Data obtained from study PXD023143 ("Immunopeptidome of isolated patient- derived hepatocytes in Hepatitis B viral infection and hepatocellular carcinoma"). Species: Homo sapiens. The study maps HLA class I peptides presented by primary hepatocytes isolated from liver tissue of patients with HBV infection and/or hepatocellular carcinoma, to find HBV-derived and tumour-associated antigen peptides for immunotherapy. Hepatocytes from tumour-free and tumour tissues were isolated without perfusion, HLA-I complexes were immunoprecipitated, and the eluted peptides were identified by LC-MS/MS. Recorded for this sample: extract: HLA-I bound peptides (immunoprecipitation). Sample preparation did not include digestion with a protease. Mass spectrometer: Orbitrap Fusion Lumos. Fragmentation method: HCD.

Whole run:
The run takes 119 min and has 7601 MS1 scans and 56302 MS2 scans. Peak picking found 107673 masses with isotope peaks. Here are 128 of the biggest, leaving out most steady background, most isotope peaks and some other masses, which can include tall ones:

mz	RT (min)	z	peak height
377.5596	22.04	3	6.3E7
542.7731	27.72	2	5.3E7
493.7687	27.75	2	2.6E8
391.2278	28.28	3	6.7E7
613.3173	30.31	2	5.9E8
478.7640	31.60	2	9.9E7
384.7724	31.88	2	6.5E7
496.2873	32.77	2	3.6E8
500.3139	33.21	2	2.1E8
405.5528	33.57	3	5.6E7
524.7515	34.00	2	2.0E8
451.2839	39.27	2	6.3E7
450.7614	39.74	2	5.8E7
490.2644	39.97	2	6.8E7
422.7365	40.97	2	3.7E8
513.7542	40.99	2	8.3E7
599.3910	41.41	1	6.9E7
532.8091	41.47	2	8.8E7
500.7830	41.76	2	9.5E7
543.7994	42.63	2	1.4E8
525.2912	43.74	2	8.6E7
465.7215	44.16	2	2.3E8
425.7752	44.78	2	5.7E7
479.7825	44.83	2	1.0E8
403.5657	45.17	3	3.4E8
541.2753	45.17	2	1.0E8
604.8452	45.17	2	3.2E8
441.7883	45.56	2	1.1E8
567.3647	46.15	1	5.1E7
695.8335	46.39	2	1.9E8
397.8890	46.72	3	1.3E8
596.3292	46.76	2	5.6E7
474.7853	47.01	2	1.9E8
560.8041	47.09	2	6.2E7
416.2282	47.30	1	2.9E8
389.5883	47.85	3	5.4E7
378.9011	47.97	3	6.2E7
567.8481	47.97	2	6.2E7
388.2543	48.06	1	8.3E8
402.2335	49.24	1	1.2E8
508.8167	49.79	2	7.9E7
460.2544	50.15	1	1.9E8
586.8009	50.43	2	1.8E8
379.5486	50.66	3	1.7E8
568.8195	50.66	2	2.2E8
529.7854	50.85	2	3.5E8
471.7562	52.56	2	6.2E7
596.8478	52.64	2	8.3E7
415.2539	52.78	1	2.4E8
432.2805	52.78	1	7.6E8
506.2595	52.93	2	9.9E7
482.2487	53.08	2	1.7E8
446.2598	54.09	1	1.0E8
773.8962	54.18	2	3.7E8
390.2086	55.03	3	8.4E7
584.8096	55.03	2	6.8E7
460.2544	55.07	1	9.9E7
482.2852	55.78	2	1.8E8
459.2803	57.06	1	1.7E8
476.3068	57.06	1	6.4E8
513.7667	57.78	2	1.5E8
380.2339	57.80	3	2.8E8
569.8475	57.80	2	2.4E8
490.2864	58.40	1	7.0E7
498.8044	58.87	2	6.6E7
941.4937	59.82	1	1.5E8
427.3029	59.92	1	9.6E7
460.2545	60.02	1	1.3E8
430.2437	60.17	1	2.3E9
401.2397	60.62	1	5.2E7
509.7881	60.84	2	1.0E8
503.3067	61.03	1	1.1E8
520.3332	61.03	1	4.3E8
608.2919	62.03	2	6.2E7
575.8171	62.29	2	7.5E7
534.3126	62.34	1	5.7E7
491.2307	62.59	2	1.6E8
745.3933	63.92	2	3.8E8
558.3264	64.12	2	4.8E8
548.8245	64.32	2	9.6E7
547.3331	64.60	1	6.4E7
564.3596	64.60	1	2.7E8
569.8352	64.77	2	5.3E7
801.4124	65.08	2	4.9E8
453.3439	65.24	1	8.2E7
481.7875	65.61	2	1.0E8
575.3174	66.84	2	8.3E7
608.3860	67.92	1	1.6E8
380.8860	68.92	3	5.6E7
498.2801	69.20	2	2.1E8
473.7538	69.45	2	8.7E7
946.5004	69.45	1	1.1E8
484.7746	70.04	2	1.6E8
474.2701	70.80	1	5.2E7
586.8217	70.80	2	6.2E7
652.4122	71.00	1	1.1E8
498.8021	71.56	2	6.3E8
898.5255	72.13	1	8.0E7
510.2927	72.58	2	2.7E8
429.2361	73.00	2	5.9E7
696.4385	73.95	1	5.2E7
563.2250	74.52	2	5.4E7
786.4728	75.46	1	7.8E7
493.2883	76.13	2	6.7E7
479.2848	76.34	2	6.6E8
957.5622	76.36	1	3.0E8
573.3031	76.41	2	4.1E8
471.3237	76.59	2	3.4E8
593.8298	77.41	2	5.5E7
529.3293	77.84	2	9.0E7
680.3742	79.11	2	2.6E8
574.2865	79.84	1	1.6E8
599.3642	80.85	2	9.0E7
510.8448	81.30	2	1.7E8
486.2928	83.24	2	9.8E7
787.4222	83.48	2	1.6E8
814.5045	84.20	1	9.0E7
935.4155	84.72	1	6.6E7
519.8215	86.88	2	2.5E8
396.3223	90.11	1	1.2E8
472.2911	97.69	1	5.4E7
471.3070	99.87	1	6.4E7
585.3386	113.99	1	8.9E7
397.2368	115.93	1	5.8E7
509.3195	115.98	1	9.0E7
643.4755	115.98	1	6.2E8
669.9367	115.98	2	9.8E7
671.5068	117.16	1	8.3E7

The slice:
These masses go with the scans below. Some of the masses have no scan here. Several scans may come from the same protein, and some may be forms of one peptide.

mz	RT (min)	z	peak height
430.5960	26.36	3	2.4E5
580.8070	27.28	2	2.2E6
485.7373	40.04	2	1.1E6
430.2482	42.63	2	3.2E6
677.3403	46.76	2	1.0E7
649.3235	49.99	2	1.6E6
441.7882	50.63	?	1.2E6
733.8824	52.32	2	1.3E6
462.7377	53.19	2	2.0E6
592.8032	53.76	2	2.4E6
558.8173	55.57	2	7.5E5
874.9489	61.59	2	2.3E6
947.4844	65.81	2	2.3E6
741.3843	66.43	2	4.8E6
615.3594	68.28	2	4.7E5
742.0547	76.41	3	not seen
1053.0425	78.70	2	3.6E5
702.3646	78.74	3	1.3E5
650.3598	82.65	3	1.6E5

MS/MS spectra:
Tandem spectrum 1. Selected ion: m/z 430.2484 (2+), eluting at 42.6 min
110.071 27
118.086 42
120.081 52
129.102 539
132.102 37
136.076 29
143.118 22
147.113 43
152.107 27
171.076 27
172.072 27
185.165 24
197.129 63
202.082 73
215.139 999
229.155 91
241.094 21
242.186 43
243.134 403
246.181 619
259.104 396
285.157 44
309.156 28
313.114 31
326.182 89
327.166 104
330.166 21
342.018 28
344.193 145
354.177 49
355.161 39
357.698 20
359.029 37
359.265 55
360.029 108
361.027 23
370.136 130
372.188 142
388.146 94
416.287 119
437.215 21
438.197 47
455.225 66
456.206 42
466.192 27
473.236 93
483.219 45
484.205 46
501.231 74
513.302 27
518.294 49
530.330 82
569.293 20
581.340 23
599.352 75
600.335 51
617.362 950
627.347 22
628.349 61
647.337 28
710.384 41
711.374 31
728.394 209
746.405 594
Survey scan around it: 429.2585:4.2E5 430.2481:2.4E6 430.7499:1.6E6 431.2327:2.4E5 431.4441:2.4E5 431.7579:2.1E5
Candidates:
  LESNGIKV (confidence 0.99)
Ion assignments: [(215.139, "a2"), (617.362, "y6"), (246.181, "y2"), (746.405, "y7"), (243.134, "b2"), (259.104, "SNG internal"), (728.394, "y7-H2O"), (372.188, "SNGI internal"), (416.287, "y4"), (388.146, "ESNG internal"), (473.236, "a5"), (229.155, "y2-NH3"), (530.330, "y5"), (599.352, "y6-H2O"), (501.231, "b5"), (202.082, "SN internal"), (359.265, "y3"), (600.335, "y6-NH3"), (484.205, "b5-NH3"), (483.219, "b5-H2O"), (285.157, "NGI internal"), (242.186, "IK internal"), (118.086, "y1"), (172.072, "NG internal"), (513.302, "y5-NH3"), (241.094, "SNG-H2O internal"), (330.166, "b3")]

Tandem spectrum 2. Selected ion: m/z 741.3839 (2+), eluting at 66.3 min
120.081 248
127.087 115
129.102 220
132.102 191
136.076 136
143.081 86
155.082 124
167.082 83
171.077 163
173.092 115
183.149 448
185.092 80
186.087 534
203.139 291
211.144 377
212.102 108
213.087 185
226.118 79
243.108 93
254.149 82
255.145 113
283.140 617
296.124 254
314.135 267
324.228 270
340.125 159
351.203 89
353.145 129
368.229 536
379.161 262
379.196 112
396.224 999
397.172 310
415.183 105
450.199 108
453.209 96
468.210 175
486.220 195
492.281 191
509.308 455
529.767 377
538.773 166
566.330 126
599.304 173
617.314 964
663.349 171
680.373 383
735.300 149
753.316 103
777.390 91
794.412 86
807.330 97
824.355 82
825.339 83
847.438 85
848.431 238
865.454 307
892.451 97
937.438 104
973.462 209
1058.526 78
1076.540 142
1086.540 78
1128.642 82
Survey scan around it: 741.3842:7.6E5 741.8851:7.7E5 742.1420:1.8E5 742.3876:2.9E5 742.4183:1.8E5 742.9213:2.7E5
Candidates:
  ANPIIGNGGAPDTTAL (confidence 0.99)
Ion assignments: [(396.224, "b4"), (617.314, "y6"), (283.140, "b3"), (368.229, "a4"), (186.087, "b2"), (509.308, "b5"), (183.149, "PI-CO internal"), (680.373, "b7"), (211.144, "PI internal"), (865.454, "b10"), (203.139, "y2"), (324.228, "PII internal"), (314.135, "PDT internal"), (296.124, "PDT-H2O internal"), (848.431, "b10-NH3"), (973.462, "y11"), (486.220, "PDTTA internal"), (492.281, "b5-NH3"), (132.102, "y1"), (213.087, "PD internal"), (599.304, "y6-H2O"), (663.349, "b7-NH3"), (566.330, "b6"), (155.082, "TA-H2O internal"), (173.092, "TA internal"), (255.145, "a3"), (379.196, "b4-NH3"), (212.102, "NP internal"), (415.183, "PDTT internal"), (777.390, "b9-NH3"), (794.412, "b9"), (847.438, "b10-H2O"), (185.092, "PD-CO internal"), (226.118, "GAP internal"), (1086.540, "y12")]

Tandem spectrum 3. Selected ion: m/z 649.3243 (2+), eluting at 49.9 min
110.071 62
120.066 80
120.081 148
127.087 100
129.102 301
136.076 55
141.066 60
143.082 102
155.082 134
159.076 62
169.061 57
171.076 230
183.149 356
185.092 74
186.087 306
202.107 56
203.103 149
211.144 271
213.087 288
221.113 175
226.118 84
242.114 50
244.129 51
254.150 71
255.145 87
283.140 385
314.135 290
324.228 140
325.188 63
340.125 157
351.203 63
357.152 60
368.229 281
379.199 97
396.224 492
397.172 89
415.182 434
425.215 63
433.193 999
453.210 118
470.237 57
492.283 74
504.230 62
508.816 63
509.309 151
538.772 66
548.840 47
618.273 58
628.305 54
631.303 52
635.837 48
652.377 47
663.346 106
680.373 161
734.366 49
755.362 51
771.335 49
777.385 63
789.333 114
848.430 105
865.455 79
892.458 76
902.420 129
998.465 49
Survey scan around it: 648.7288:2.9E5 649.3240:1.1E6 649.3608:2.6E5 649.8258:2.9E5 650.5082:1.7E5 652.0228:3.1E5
Relative to scan 2, this peptide measures about 184.12 Da lighter. Recurring here: that scan's b2, b3, b4, b5, b7 and b10. Shifted by that mass: that scan's y6 to 433.193 (y4 here), y11 to 789.333 (y9 here), y12 to 902.420 (y10 here).
Candidates:
  ANPIIGNGGAPDTT (confidence 0.99)
Ion assignments: [(433.193, "y4"), (396.224, "b4"), (415.182, "y4-H2O"), (283.140, "b3"), (183.149, "PI-CO internal"), (186.087, "b2"), (314.135, "PDT internal"), (213.087, "PD internal"), (368.229, "a4"), (211.144, "PI internal"), (221.113, "y2"), (680.373, "b7"), (509.309, "b5"), (203.103, "y2-H2O"), (324.228, "PII internal"), (902.420, "y10"), (789.333, "y9"), (663.346, "b7-NH3"), (848.430, "b10-NH3"), (379.199, "b4-NH3"), (255.145, "a3"), (226.118, "GAP internal"), (120.066, "y1"), (865.455, "b10"), (492.283, "b5-NH3"), (185.092, "PD-CO internal"), (777.385, "b9-NH3"), (325.188, "NPI internal"), (504.230, "y5"), (618.273, "y7"), (169.061, "b2-NH3"), (771.335, "y9-H2O"), (652.377, "a7")]

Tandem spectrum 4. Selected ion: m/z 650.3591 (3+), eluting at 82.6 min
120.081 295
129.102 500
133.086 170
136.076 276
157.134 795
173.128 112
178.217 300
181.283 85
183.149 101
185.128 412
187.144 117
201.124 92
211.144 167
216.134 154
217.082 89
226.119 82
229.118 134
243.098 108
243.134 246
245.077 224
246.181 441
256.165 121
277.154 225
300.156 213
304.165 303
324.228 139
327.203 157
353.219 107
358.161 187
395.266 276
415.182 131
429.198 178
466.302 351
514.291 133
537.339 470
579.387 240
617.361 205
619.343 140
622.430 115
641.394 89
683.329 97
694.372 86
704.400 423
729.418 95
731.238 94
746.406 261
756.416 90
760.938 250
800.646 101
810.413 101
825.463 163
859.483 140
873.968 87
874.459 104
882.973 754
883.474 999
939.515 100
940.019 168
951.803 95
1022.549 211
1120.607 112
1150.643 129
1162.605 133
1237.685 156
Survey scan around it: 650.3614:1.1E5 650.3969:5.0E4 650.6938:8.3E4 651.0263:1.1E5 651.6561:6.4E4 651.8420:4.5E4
Against scan 1, the neutral mass is about 1089.57 Da heavier. Recurring here: scan 1's y2, y6 and y7.
Candidates:
  ALDELGLSKYLESNGIKV (confidence 0.99)
Ion assignments: [(883.474, "y16 2+ iso1"), (157.134, "a2"), (882.973, "y16 2+"), (246.181, "y2"), (704.400, "y13 2+"), (185.128, "b2"), (136.076, "imm(Y)"), (746.406, "y7"), (760.938, "y14 2+"), (243.134, "EL internal"), (277.154, "YL internal"), (245.077, "DE internal"), (300.156, "b3"), (1022.549, "y9"), (617.361, "y6"), (358.161, "LDE internal"), (429.198, "b4"), (940.019, "y17 2+ iso1"), (825.463, "y15 2+"), (1237.685, "y11"), (216.134, "SK internal"), (859.483, "y8"), (619.343, "y11 2+"), (229.118, "LD internal"), (415.182, "DELG internal"), (1150.643, "y10"), (173.128, "LS-CO internal"), (874.459, "y16-NH3 2+"), (939.515, "y17 2+"), (201.124, "LS internal"), (217.082, "ES internal"), (873.968, "y16-H2O 2+"), (694.372, "b7-H2O")]

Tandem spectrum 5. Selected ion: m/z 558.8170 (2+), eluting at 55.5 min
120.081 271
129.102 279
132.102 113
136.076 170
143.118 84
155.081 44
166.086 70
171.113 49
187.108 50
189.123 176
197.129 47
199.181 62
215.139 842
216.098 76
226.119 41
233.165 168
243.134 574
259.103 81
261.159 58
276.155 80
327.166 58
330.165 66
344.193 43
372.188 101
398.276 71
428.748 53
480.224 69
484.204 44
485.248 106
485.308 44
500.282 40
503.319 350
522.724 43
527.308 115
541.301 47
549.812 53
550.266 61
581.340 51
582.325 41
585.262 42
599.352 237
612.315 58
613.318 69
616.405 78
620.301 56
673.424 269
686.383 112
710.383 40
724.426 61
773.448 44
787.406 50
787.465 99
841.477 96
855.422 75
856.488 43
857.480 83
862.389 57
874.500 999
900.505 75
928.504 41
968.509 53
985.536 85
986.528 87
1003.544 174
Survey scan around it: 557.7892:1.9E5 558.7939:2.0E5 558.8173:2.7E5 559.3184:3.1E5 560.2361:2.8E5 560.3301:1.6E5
Compared with scan 1, the neutral mass is about 257.14 Da heavier. The peaks in common include scan 1's b2 and b3. Moved by the same mass: that scan's y2 to 503.319 (y5 here), y3 to 616.405 (y6 here), y4 to 673.424 (y7 here), y5 to 787.465 (y8 here), y6 to 874.500 (y9 here).
Candidates:
  LESNGIKVSGL (confidence 0.99)
Ion assignments: [(874.500, "y9"), (215.139, "a2"), (243.134, "b2"), (503.319, "y5"), (673.424, "y7"), (189.123, "y2"), (1003.544, "y10"), (132.102, "y1"), (372.188, "SNGI internal"), (787.465, "y8"), (841.477, "b8"), (985.536, "b10"), (857.480, "y9-NH3"), (259.103, "SNG internal"), (276.155, "y3"), (616.405, "y6"), (398.276, "GIKV internal"), (330.165, "b3"), (428.748, "y9-H2O 2+"), (968.509, "b10-NH3"), (549.812, "precursor-H2O 2+"), (187.108, "VS internal"), (171.113, "y2-H2O"), (485.308, "y5-H2O"), (484.204, "b5-NH3"), (856.488, "y9-H2O"), (928.504, "b9")]

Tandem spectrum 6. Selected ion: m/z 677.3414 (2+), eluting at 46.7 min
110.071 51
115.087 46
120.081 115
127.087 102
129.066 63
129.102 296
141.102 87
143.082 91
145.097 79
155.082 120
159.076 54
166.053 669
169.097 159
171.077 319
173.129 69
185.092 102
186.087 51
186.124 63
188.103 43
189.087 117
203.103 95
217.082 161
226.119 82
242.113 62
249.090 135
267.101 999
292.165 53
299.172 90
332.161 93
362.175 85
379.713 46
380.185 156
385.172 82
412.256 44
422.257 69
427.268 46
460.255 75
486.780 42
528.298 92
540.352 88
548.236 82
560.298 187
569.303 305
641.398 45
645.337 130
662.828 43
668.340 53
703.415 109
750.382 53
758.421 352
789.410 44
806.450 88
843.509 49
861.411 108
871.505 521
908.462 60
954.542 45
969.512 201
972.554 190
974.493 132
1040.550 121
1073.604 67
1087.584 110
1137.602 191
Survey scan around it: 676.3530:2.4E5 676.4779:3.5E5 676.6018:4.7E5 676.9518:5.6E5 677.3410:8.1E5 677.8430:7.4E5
Candidates:
  TDPAYKGQILTM(ox) (confidence 0.99)
Ion assignments: [(267.101, "y2"), (166.053, "y1"), (569.303, "y10 2+"), (969.512, "y8"), (1137.602, "y10"), (560.298, "y10-H2O 2+"), (217.082, "b2"), (169.097, "PA internal"), (380.185, "y3"), (249.090, "y2-H2O"), (974.493, "b9"), (645.337, "precursor-CH4SO 2+"), (1040.550, "y9"), (189.087, "a2"), (1087.584, "b10"), (861.411, "b8"), (203.103, "y2-CH4SO"), (332.161, "PAY internal"), (299.172, "GQI internal"), (806.450, "y7"), (141.102, "PA-CO internal"), (362.175, "y3-H2O"), (548.236, "b5"), (385.172, "b4"), (460.255, "PAYK internal"), (1073.604, "y10-CH4SO"), (186.124, "KG internal"), (668.340, "precursor-H2O 2+"), (292.165, "YK internal"), (186.087, "GQ internal"), (427.268, "KGQI internal"), (412.256, "GQIL internal")]

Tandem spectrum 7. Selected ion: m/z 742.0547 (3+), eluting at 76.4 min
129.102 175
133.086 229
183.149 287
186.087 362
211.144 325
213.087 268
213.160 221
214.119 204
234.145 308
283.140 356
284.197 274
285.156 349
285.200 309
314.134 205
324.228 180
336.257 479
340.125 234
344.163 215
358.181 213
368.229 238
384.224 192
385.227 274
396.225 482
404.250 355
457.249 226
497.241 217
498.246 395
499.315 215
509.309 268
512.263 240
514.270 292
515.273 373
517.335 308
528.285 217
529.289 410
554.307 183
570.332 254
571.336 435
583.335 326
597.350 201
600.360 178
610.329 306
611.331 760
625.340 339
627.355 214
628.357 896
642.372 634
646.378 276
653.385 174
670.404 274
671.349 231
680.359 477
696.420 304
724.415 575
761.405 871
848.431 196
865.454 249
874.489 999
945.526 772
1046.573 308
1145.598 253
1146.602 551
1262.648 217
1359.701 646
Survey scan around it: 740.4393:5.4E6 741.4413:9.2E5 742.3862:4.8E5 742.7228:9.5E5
Against scan 2, the neutral mass is about 742.39 Da heavier. Shared peaks include scan 2's b2, b3, b4, b5 and b10. Shifted by that mass: that scan's y1 to 874.489 (y8 here), y2 to 945.526 (y9 here), y6 to 1359.701 (y13 here).
Candidates:
  ANPIIGNGGAPDTTALDELGLSK (confidence 0.99)
Ion assignments: [(874.489, "y8"), (761.405, "y7"), (945.526, "y9"), (1359.701, "y13"), (396.225, "b4"), (680.359, "y21 3+"), (515.273, "y10-NH3 2+"), (186.087, "b2"), (283.140, "b3"), (404.250, "y4"), (285.156, "IGN internal"), (211.144, "PI internal"), (517.335, "y5"), (1046.573, "y10"), (234.145, "y2"), (183.149, "PI-CO internal"), (646.378, "y6"), (284.197, "IIG internal"), (509.309, "b5"), (213.087, "PD internal"), (865.454, "b10"), (368.229, "a4"), (671.349, "y13-H2O 2+"), (1262.648, "y12"), (314.134, "PDT internal"), (848.431, "b10-NH3"), (324.228, "PII internal"), (129.102, "y1-H2O")]

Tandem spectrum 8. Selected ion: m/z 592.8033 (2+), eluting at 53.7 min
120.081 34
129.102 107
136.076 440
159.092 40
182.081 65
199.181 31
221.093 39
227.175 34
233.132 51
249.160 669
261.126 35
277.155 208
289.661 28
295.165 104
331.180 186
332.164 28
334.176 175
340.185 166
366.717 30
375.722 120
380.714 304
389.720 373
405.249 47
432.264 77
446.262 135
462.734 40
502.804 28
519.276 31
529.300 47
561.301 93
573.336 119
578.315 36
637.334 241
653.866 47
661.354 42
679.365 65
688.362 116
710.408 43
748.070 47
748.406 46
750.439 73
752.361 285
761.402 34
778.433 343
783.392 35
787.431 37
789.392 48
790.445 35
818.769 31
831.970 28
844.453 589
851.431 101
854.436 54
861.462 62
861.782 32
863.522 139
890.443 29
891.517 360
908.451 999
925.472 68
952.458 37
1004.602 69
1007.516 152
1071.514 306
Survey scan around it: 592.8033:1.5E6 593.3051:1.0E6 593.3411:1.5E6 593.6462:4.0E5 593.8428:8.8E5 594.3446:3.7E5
Candidates:
  IYGVDTRM(ox)LT (confidence 0.99)
Ion assignments: [(908.451, "y8"), (249.160, "a2"), (844.453, "y8-CH4SO"), (136.076, "imm(Y)"), (1071.514, "y9"), (752.361, "y6"), (637.334, "y5"), (277.155, "b2"), (334.176, "b3"), (1007.516, "y9-CH4SO"), (573.336, "y5-CH4SO"), (688.362, "y6-CH4SO"), (851.431, "y7"), (233.132, "M(ox)L-CO internal"), (221.093, "YG internal"), (952.458, "b8"), (787.431, "y7-CH4SO"), (261.126, "M(ox)L internal"), (890.443, "y8-H2O")]

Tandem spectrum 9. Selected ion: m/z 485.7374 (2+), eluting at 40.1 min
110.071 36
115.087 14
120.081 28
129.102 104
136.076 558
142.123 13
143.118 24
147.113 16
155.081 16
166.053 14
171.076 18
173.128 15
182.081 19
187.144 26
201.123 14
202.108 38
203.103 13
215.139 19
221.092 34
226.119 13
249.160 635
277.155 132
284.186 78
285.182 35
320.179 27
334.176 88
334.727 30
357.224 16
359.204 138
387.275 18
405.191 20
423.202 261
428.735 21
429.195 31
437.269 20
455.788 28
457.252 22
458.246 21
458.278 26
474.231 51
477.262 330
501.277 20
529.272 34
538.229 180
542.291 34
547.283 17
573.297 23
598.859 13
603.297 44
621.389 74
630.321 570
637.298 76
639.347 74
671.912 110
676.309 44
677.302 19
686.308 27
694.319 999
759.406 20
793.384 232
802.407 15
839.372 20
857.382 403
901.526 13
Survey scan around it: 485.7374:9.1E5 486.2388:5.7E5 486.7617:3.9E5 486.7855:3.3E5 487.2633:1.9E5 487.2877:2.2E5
Compared with scan 8, this peptide measures about 214.13 Da lighter. Shared peaks include that scan's b2 and b3. Moved by the same mass: that scan's y5 to 423.202 (y3 here), y6 to 538.229 (y4 here), y7 to 637.298 (y5 here), y8 to 694.319 (y6 here), y9 to 857.382 (y7 here).
Candidates:
  IYGVDTRM(ox) (confidence 0.99)
Ion assignments: [(694.319, "y6"), (249.160, "a2"), (630.321, "y6-CH4SO"), (136.076, "imm(Y)"), (857.382, "y7"), (423.202, "y3"), (793.384, "y7-CH4SO"), (538.229, "y4"), (359.204, "y3-CH4SO"), (277.155, "b2"), (334.176, "b3"), (637.298, "y5"), (474.231, "y4-CH4SO"), (676.309, "y6-H2O"), (221.092, "YG internal"), (429.195, "y7 2+"), (573.297, "y5-CH4SO"), (839.372, "y7-H2O"), (405.191, "y3-H2O"), (166.053, "y1")]

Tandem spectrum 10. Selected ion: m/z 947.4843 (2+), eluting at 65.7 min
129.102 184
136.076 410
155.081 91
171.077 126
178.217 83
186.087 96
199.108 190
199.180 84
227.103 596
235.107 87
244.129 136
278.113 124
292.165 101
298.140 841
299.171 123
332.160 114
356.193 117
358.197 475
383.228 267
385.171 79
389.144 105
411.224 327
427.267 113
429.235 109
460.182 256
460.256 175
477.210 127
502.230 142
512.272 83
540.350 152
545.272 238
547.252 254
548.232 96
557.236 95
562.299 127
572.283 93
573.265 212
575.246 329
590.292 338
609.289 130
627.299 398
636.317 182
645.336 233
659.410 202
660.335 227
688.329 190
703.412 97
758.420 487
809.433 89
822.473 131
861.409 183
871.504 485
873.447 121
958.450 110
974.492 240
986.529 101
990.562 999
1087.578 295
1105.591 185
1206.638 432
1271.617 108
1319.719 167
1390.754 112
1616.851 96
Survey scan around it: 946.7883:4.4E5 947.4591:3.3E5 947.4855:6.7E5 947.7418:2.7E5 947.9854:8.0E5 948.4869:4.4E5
Candidates:
  GGYPEAITDPAYKGQILT (confidence 0.90)
Ion assignments: [(990.562, "y9"), (298.140, "PEA internal"), (1206.638, "y11"), (136.076, "imm(Y)"), (627.299, "PEAITD internal"), (575.246, "b6"), (411.224, "PEAI internal"), (1087.578, "y10-H2O"), (547.252, "a6"), (645.336, "PAYKGQ internal"), (660.335, "a7"), (659.410, "y6"), (688.329, "b7"), (1105.591, "y10"), (460.256, "PAYK internal"), (1319.719, "y12"), (822.473, "y7"), (278.113, "b3"), (299.171, "GQI internal"), (332.160, "PAY internal"), (427.267, "KGQI internal"), (1390.754, "y13"), (1616.851, "y15"), (557.236, "b6-H2O"), (512.272, "PEAIT internal"), (385.171, "TDPA internal")]

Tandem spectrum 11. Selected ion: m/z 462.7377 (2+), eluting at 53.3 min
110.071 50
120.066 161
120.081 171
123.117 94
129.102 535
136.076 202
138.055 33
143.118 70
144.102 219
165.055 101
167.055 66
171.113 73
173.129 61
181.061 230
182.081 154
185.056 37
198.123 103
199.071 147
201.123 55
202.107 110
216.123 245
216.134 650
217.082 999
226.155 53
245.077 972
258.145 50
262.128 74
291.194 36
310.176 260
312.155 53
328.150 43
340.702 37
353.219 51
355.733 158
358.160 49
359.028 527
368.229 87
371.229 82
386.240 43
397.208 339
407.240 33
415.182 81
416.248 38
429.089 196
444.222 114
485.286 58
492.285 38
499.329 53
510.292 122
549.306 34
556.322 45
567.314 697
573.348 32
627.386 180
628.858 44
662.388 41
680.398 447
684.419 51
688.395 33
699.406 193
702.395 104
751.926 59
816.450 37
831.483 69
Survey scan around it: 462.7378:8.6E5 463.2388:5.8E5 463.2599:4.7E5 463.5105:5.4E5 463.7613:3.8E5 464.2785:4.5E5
Candidates:
  DELGLSKY (confidence 0.99)
Ion assignments: [(217.082, "a2"), (245.077, "b2"), (567.314, "y5"), (216.134, "SK internal"), (680.398, "y6"), (397.208, "y3"), (310.176, "y2"), (136.076, "imm(Y)"), (182.081, "y1"), (510.292, "y4"), (198.123, "SK-H2O internal"), (371.229, "LGLS internal"), (415.182, "b4"), (171.113, "LG internal"), (143.118, "LG-CO internal"), (173.129, "LS-CO internal"), (201.123, "LS internal"), (258.145, "GLS internal"), (358.160, "b3"), (386.240, "GLSK internal"), (662.388, "y6-H2O"), (492.285, "y4-H2O"), (340.702, "y6 2+"), (549.306, "y5-H2O")]

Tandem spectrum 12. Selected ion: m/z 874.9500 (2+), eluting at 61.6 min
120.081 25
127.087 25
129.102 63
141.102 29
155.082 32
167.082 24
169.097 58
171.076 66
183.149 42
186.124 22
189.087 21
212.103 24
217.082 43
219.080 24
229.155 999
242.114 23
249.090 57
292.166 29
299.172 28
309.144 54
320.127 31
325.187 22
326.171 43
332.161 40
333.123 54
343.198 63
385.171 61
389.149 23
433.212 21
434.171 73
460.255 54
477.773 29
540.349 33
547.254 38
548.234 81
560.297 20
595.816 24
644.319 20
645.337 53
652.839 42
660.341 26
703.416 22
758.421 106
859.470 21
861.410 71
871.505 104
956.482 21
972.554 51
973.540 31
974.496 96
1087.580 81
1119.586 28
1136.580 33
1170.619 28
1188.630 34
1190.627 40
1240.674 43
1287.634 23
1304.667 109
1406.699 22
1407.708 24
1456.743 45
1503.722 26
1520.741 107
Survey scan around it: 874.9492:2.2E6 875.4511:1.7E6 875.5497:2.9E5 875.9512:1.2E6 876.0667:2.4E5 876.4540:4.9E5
Compared with scan 6, this peptide measures about 395.22 Da heavier. Recurring here: scan 6's b2, b4, b5, b8, b9 and b10.
Candidates:
  TDPAYKGQILTM(ox)ANPI (confidence 0.99)
Ion assignments: [(229.155, "y2"), (1520.741, "b14"), (974.496, "b9"), (548.234, "b5"), (1087.580, "b10"), (434.171, "TM(ox)AN internal"), (861.410, "b8"), (343.198, "y3"), (385.171, "b4"), (169.097, "PA internal"), (249.090, "TM(ox) internal"), (460.255, "PAYK internal"), (333.123, "M(ox)AN internal"), (645.337, "PAYKGQ internal"), (1456.743, "b14-CH4SO"), (326.171, "y3-NH3"), (217.082, "b2"), (332.161, "PAY internal"), (1188.630, "b11"), (320.127, "TM(ox)A internal"), (141.102, "PA-CO internal"), (292.166, "YK internal"), (1170.619, "b11-H2O"), (299.172, "GQI internal"), (1503.722, "b14-NH3"), (212.103, "NP internal"), (1407.708, "b13 iso1"), (219.080, "M(ox)A internal"), (186.124, "KG internal"), (1406.699, "b13"), (325.187, "y3-H2O"), (433.212, "LTM(ox)A internal"), (189.087, "a2"), (956.482, "b9-H2O")]

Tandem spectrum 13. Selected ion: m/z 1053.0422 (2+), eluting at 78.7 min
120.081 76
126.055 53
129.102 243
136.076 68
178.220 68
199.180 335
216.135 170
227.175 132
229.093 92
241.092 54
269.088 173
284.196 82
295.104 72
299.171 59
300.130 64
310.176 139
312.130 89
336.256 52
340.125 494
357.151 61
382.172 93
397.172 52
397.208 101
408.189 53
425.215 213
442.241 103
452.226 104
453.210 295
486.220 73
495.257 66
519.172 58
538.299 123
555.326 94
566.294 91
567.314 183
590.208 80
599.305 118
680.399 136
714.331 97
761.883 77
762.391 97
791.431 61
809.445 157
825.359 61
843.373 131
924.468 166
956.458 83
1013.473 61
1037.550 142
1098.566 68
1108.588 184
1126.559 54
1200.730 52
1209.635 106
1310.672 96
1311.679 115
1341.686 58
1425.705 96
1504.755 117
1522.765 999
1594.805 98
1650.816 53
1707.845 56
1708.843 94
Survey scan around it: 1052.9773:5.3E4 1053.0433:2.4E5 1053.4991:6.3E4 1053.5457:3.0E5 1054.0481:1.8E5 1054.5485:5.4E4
Against scan 11, the neutral mass is about 1180.61 Da heavier. Recurring here: that scan's y2, y3, y5 and y6.
Candidates:
  IIGNGGAPDTTALDELGLSKY (confidence 0.99)
Ion assignments: [(1522.765, "y14"), (199.180, "a2"), (1108.588, "y10"), (567.314, "y5"), (216.135, "SK internal"), (924.468, "y8"), (809.445, "y7"), (1037.550, "y9"), (310.176, "y2"), (680.399, "y6"), (227.175, "b2"), (599.305, "PDTTAL internal"), (1504.755, "y14-H2O"), (1311.679, "y12 iso1"), (1209.635, "y11"), (397.208, "y3"), (762.391, "y14 2+ iso1"), (1310.672, "y12"), (1708.843, "y17 iso1"), (229.093, "GNG internal"), (566.294, "b7-NH3"), (284.196, "b3"), (761.883, "y14 2+"), (486.220, "PDTTA internal"), (136.076, "imm(Y)"), (495.257, "b6-NH3"), (300.130, "NGGA internal"), (791.431, "y7-H2O"), (1707.845, "y17"), (1650.816, "y16")]

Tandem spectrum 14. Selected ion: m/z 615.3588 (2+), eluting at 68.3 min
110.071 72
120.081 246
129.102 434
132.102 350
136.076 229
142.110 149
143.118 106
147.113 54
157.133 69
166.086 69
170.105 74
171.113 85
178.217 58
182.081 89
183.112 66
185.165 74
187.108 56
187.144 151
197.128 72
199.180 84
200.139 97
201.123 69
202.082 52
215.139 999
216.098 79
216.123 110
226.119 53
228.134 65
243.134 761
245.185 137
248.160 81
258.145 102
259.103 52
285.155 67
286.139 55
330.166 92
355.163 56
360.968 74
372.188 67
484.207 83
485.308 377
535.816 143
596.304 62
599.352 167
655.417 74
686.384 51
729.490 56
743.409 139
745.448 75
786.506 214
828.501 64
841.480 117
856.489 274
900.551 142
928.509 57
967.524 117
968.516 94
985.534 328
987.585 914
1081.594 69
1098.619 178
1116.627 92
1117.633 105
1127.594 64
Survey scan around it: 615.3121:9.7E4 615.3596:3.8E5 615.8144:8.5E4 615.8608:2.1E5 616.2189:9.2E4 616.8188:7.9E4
Relative to scan 5, the neutral mass is about 113.08 Da heavier. Shared peaks include that scan's b2, b3, b8, b9, b10 and y1. Shifted by that mass: that scan's y6 to 729.490 (y7 here), y7 to 786.506 (y8 here), y8 to 900.551 (y9 here), y9 to 987.585 (y10 here), y10 to 1116.627 (y11 here).
Candidates:
  LESNGIKVSGLL (confidence 0.99)
Ion assignments: [(215.139, "a2"), (987.585, "y10"), (243.134, "b2"), (132.102, "y1"), (985.534, "b10"), (786.506, "y8"), (1098.619, "b11"), (900.551, "y9"), (245.185, "y2"), (967.524, "b10-H2O"), (841.480, "b8"), (143.118, "GI-CO internal"), (1117.633, "y11 iso1"), (258.145, "SGL internal"), (968.516, "b10-NH3"), (330.166, "b3"), (1116.627, "y11"), (171.113, "GI internal"), (484.207, "b5-NH3"), (1081.594, "b11-NH3"), (372.188, "SNGI internal"), (285.155, "NGI internal"), (596.304, "b6-H2O"), (928.509, "b9"), (729.490, "y7"), (187.108, "VS internal"), (202.082, "SN internal"), (259.103, "SNG internal")]

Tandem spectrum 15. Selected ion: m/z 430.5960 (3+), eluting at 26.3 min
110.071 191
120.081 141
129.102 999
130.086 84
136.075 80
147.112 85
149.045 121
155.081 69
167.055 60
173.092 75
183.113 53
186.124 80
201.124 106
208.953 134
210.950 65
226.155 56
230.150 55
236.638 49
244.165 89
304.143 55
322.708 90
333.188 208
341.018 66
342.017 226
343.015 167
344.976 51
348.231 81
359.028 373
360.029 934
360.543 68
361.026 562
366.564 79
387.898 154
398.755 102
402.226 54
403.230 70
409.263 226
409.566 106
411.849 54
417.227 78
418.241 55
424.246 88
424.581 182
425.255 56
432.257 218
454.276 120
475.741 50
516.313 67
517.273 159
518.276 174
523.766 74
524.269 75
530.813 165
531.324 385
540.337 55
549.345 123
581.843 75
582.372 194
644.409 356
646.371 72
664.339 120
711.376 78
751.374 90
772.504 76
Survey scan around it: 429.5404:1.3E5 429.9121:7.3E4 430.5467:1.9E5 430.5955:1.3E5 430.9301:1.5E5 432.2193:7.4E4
Candidates:
  RM(ox)LTKIIRDK (confidence 0.99)
Ion assignments: [(129.102, "y1-H2O"), (531.324, "y4"), (644.409, "y5"), (409.263, "precursor-CH4SO 3+"), (582.372, "b5-CH4SO"), (518.276, "b4"), (454.276, "b4-CH4SO"), (322.708, "y5 2+"), (147.112, "y1"), (130.086, "y1-NH3"), (417.227, "b3"), (772.504, "y6"), (646.371, "b5"), (418.241, "y3"), (304.143, "b2")]

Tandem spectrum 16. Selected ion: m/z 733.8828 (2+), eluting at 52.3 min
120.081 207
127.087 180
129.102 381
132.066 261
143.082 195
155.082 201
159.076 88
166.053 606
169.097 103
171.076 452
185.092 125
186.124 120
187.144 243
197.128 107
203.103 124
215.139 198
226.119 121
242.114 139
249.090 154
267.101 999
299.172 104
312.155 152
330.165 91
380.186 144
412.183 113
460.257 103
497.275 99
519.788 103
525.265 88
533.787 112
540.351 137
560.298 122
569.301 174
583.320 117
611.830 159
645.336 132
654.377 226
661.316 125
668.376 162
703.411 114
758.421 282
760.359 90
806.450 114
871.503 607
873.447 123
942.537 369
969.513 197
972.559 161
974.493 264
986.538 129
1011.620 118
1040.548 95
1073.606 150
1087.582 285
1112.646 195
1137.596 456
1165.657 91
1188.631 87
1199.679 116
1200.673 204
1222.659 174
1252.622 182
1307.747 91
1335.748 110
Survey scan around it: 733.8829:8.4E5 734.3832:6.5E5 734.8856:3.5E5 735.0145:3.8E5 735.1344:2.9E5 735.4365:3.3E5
Against scan 6, the neutral mass is about 113.08 Da heavier. The peaks in common include that scan's y1, y2, y3, y7, y8, y9, y10 and y10 2+. Moved by the same mass: that scan's b2 to 330.165 (b3 here), b5 to 661.316 (b6 here), b8 to 974.493 (b9 here), b9 to 1087.582 (b10 here), b10 to 1200.673 (b11 here).
Candidates:
  ITDPAYKGQILTM(ox) (confidence 0.99)
Ion assignments: [(267.101, "y2"), (166.053, "y1"), (1137.596, "y10"), (1087.582, "b10"), (974.493, "b9"), (187.144, "a2"), (1200.673, "b11"), (215.139, "b2"), (969.513, "y8"), (1252.622, "y11"), (569.301, "y10 2+"), (249.090, "y2-H2O"), (312.155, "b3-H2O"), (1073.606, "y10-CH4SO"), (380.186, "y3"), (645.336, "PAYKGQ internal"), (661.316, "b6"), (203.103, "y2-CH4SO"), (560.298, "y10-H2O 2+"), (186.124, "KG internal"), (806.450, "y7"), (197.128, "b2-H2O"), (299.172, "GQI internal"), (460.257, "PAYK internal"), (169.097, "PA internal"), (1040.548, "y9"), (330.165, "b3"), (1188.631, "y11-CH4SO")]

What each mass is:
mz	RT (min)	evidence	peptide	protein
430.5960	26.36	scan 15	RM(ox)LTKIIRDK	CPS1
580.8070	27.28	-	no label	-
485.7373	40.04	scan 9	IYGVDTRM(ox)	CPS1
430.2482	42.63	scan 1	LESNGIKV	CPS1
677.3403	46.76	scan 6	TDPAYKGQILTM(ox)	CPS1
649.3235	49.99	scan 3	ANPIIGNGGAPDTT	CPS1
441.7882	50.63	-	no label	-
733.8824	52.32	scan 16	ITDPAYKGQILTM(ox)	CPS1
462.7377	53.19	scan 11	DELGLSKY	CPS1
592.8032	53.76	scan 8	IYGVDTRM(ox)LT	CPS1
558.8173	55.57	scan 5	LESNGIKVSGL	CPS1
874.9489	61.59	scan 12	TDPAYKGQILTM(ox)ANPI	CPS1
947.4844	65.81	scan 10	GGYPEAITDPAYKGQILT	CPS1
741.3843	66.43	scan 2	ANPIIGNGGAPDTTAL	CPS1
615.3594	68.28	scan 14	LESNGIKVSGLL	CPS1
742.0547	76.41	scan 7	ANPIIGNGGAPDTTALDELGLSK	CPS1
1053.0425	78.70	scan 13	IIGNGGAPDTTALDELGLSKY	CPS1
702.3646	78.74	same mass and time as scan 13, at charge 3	IIGNGGAPDTTALDELGLSKY	CPS1
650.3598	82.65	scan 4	ALDELGLSKYLESNGIKV	CPS1

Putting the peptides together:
- Scans 1, 2, 3, 4, 5, 6, 7, 8, 9, 10, 11, 12, 13, 14, 15 and 16: 16 peptides of Carbamoyl-phosphate synthase [ammonia], mitochondrial (CPS1, P31327). These scans cover residues 78-132 and 161-176 of its 1500 residues.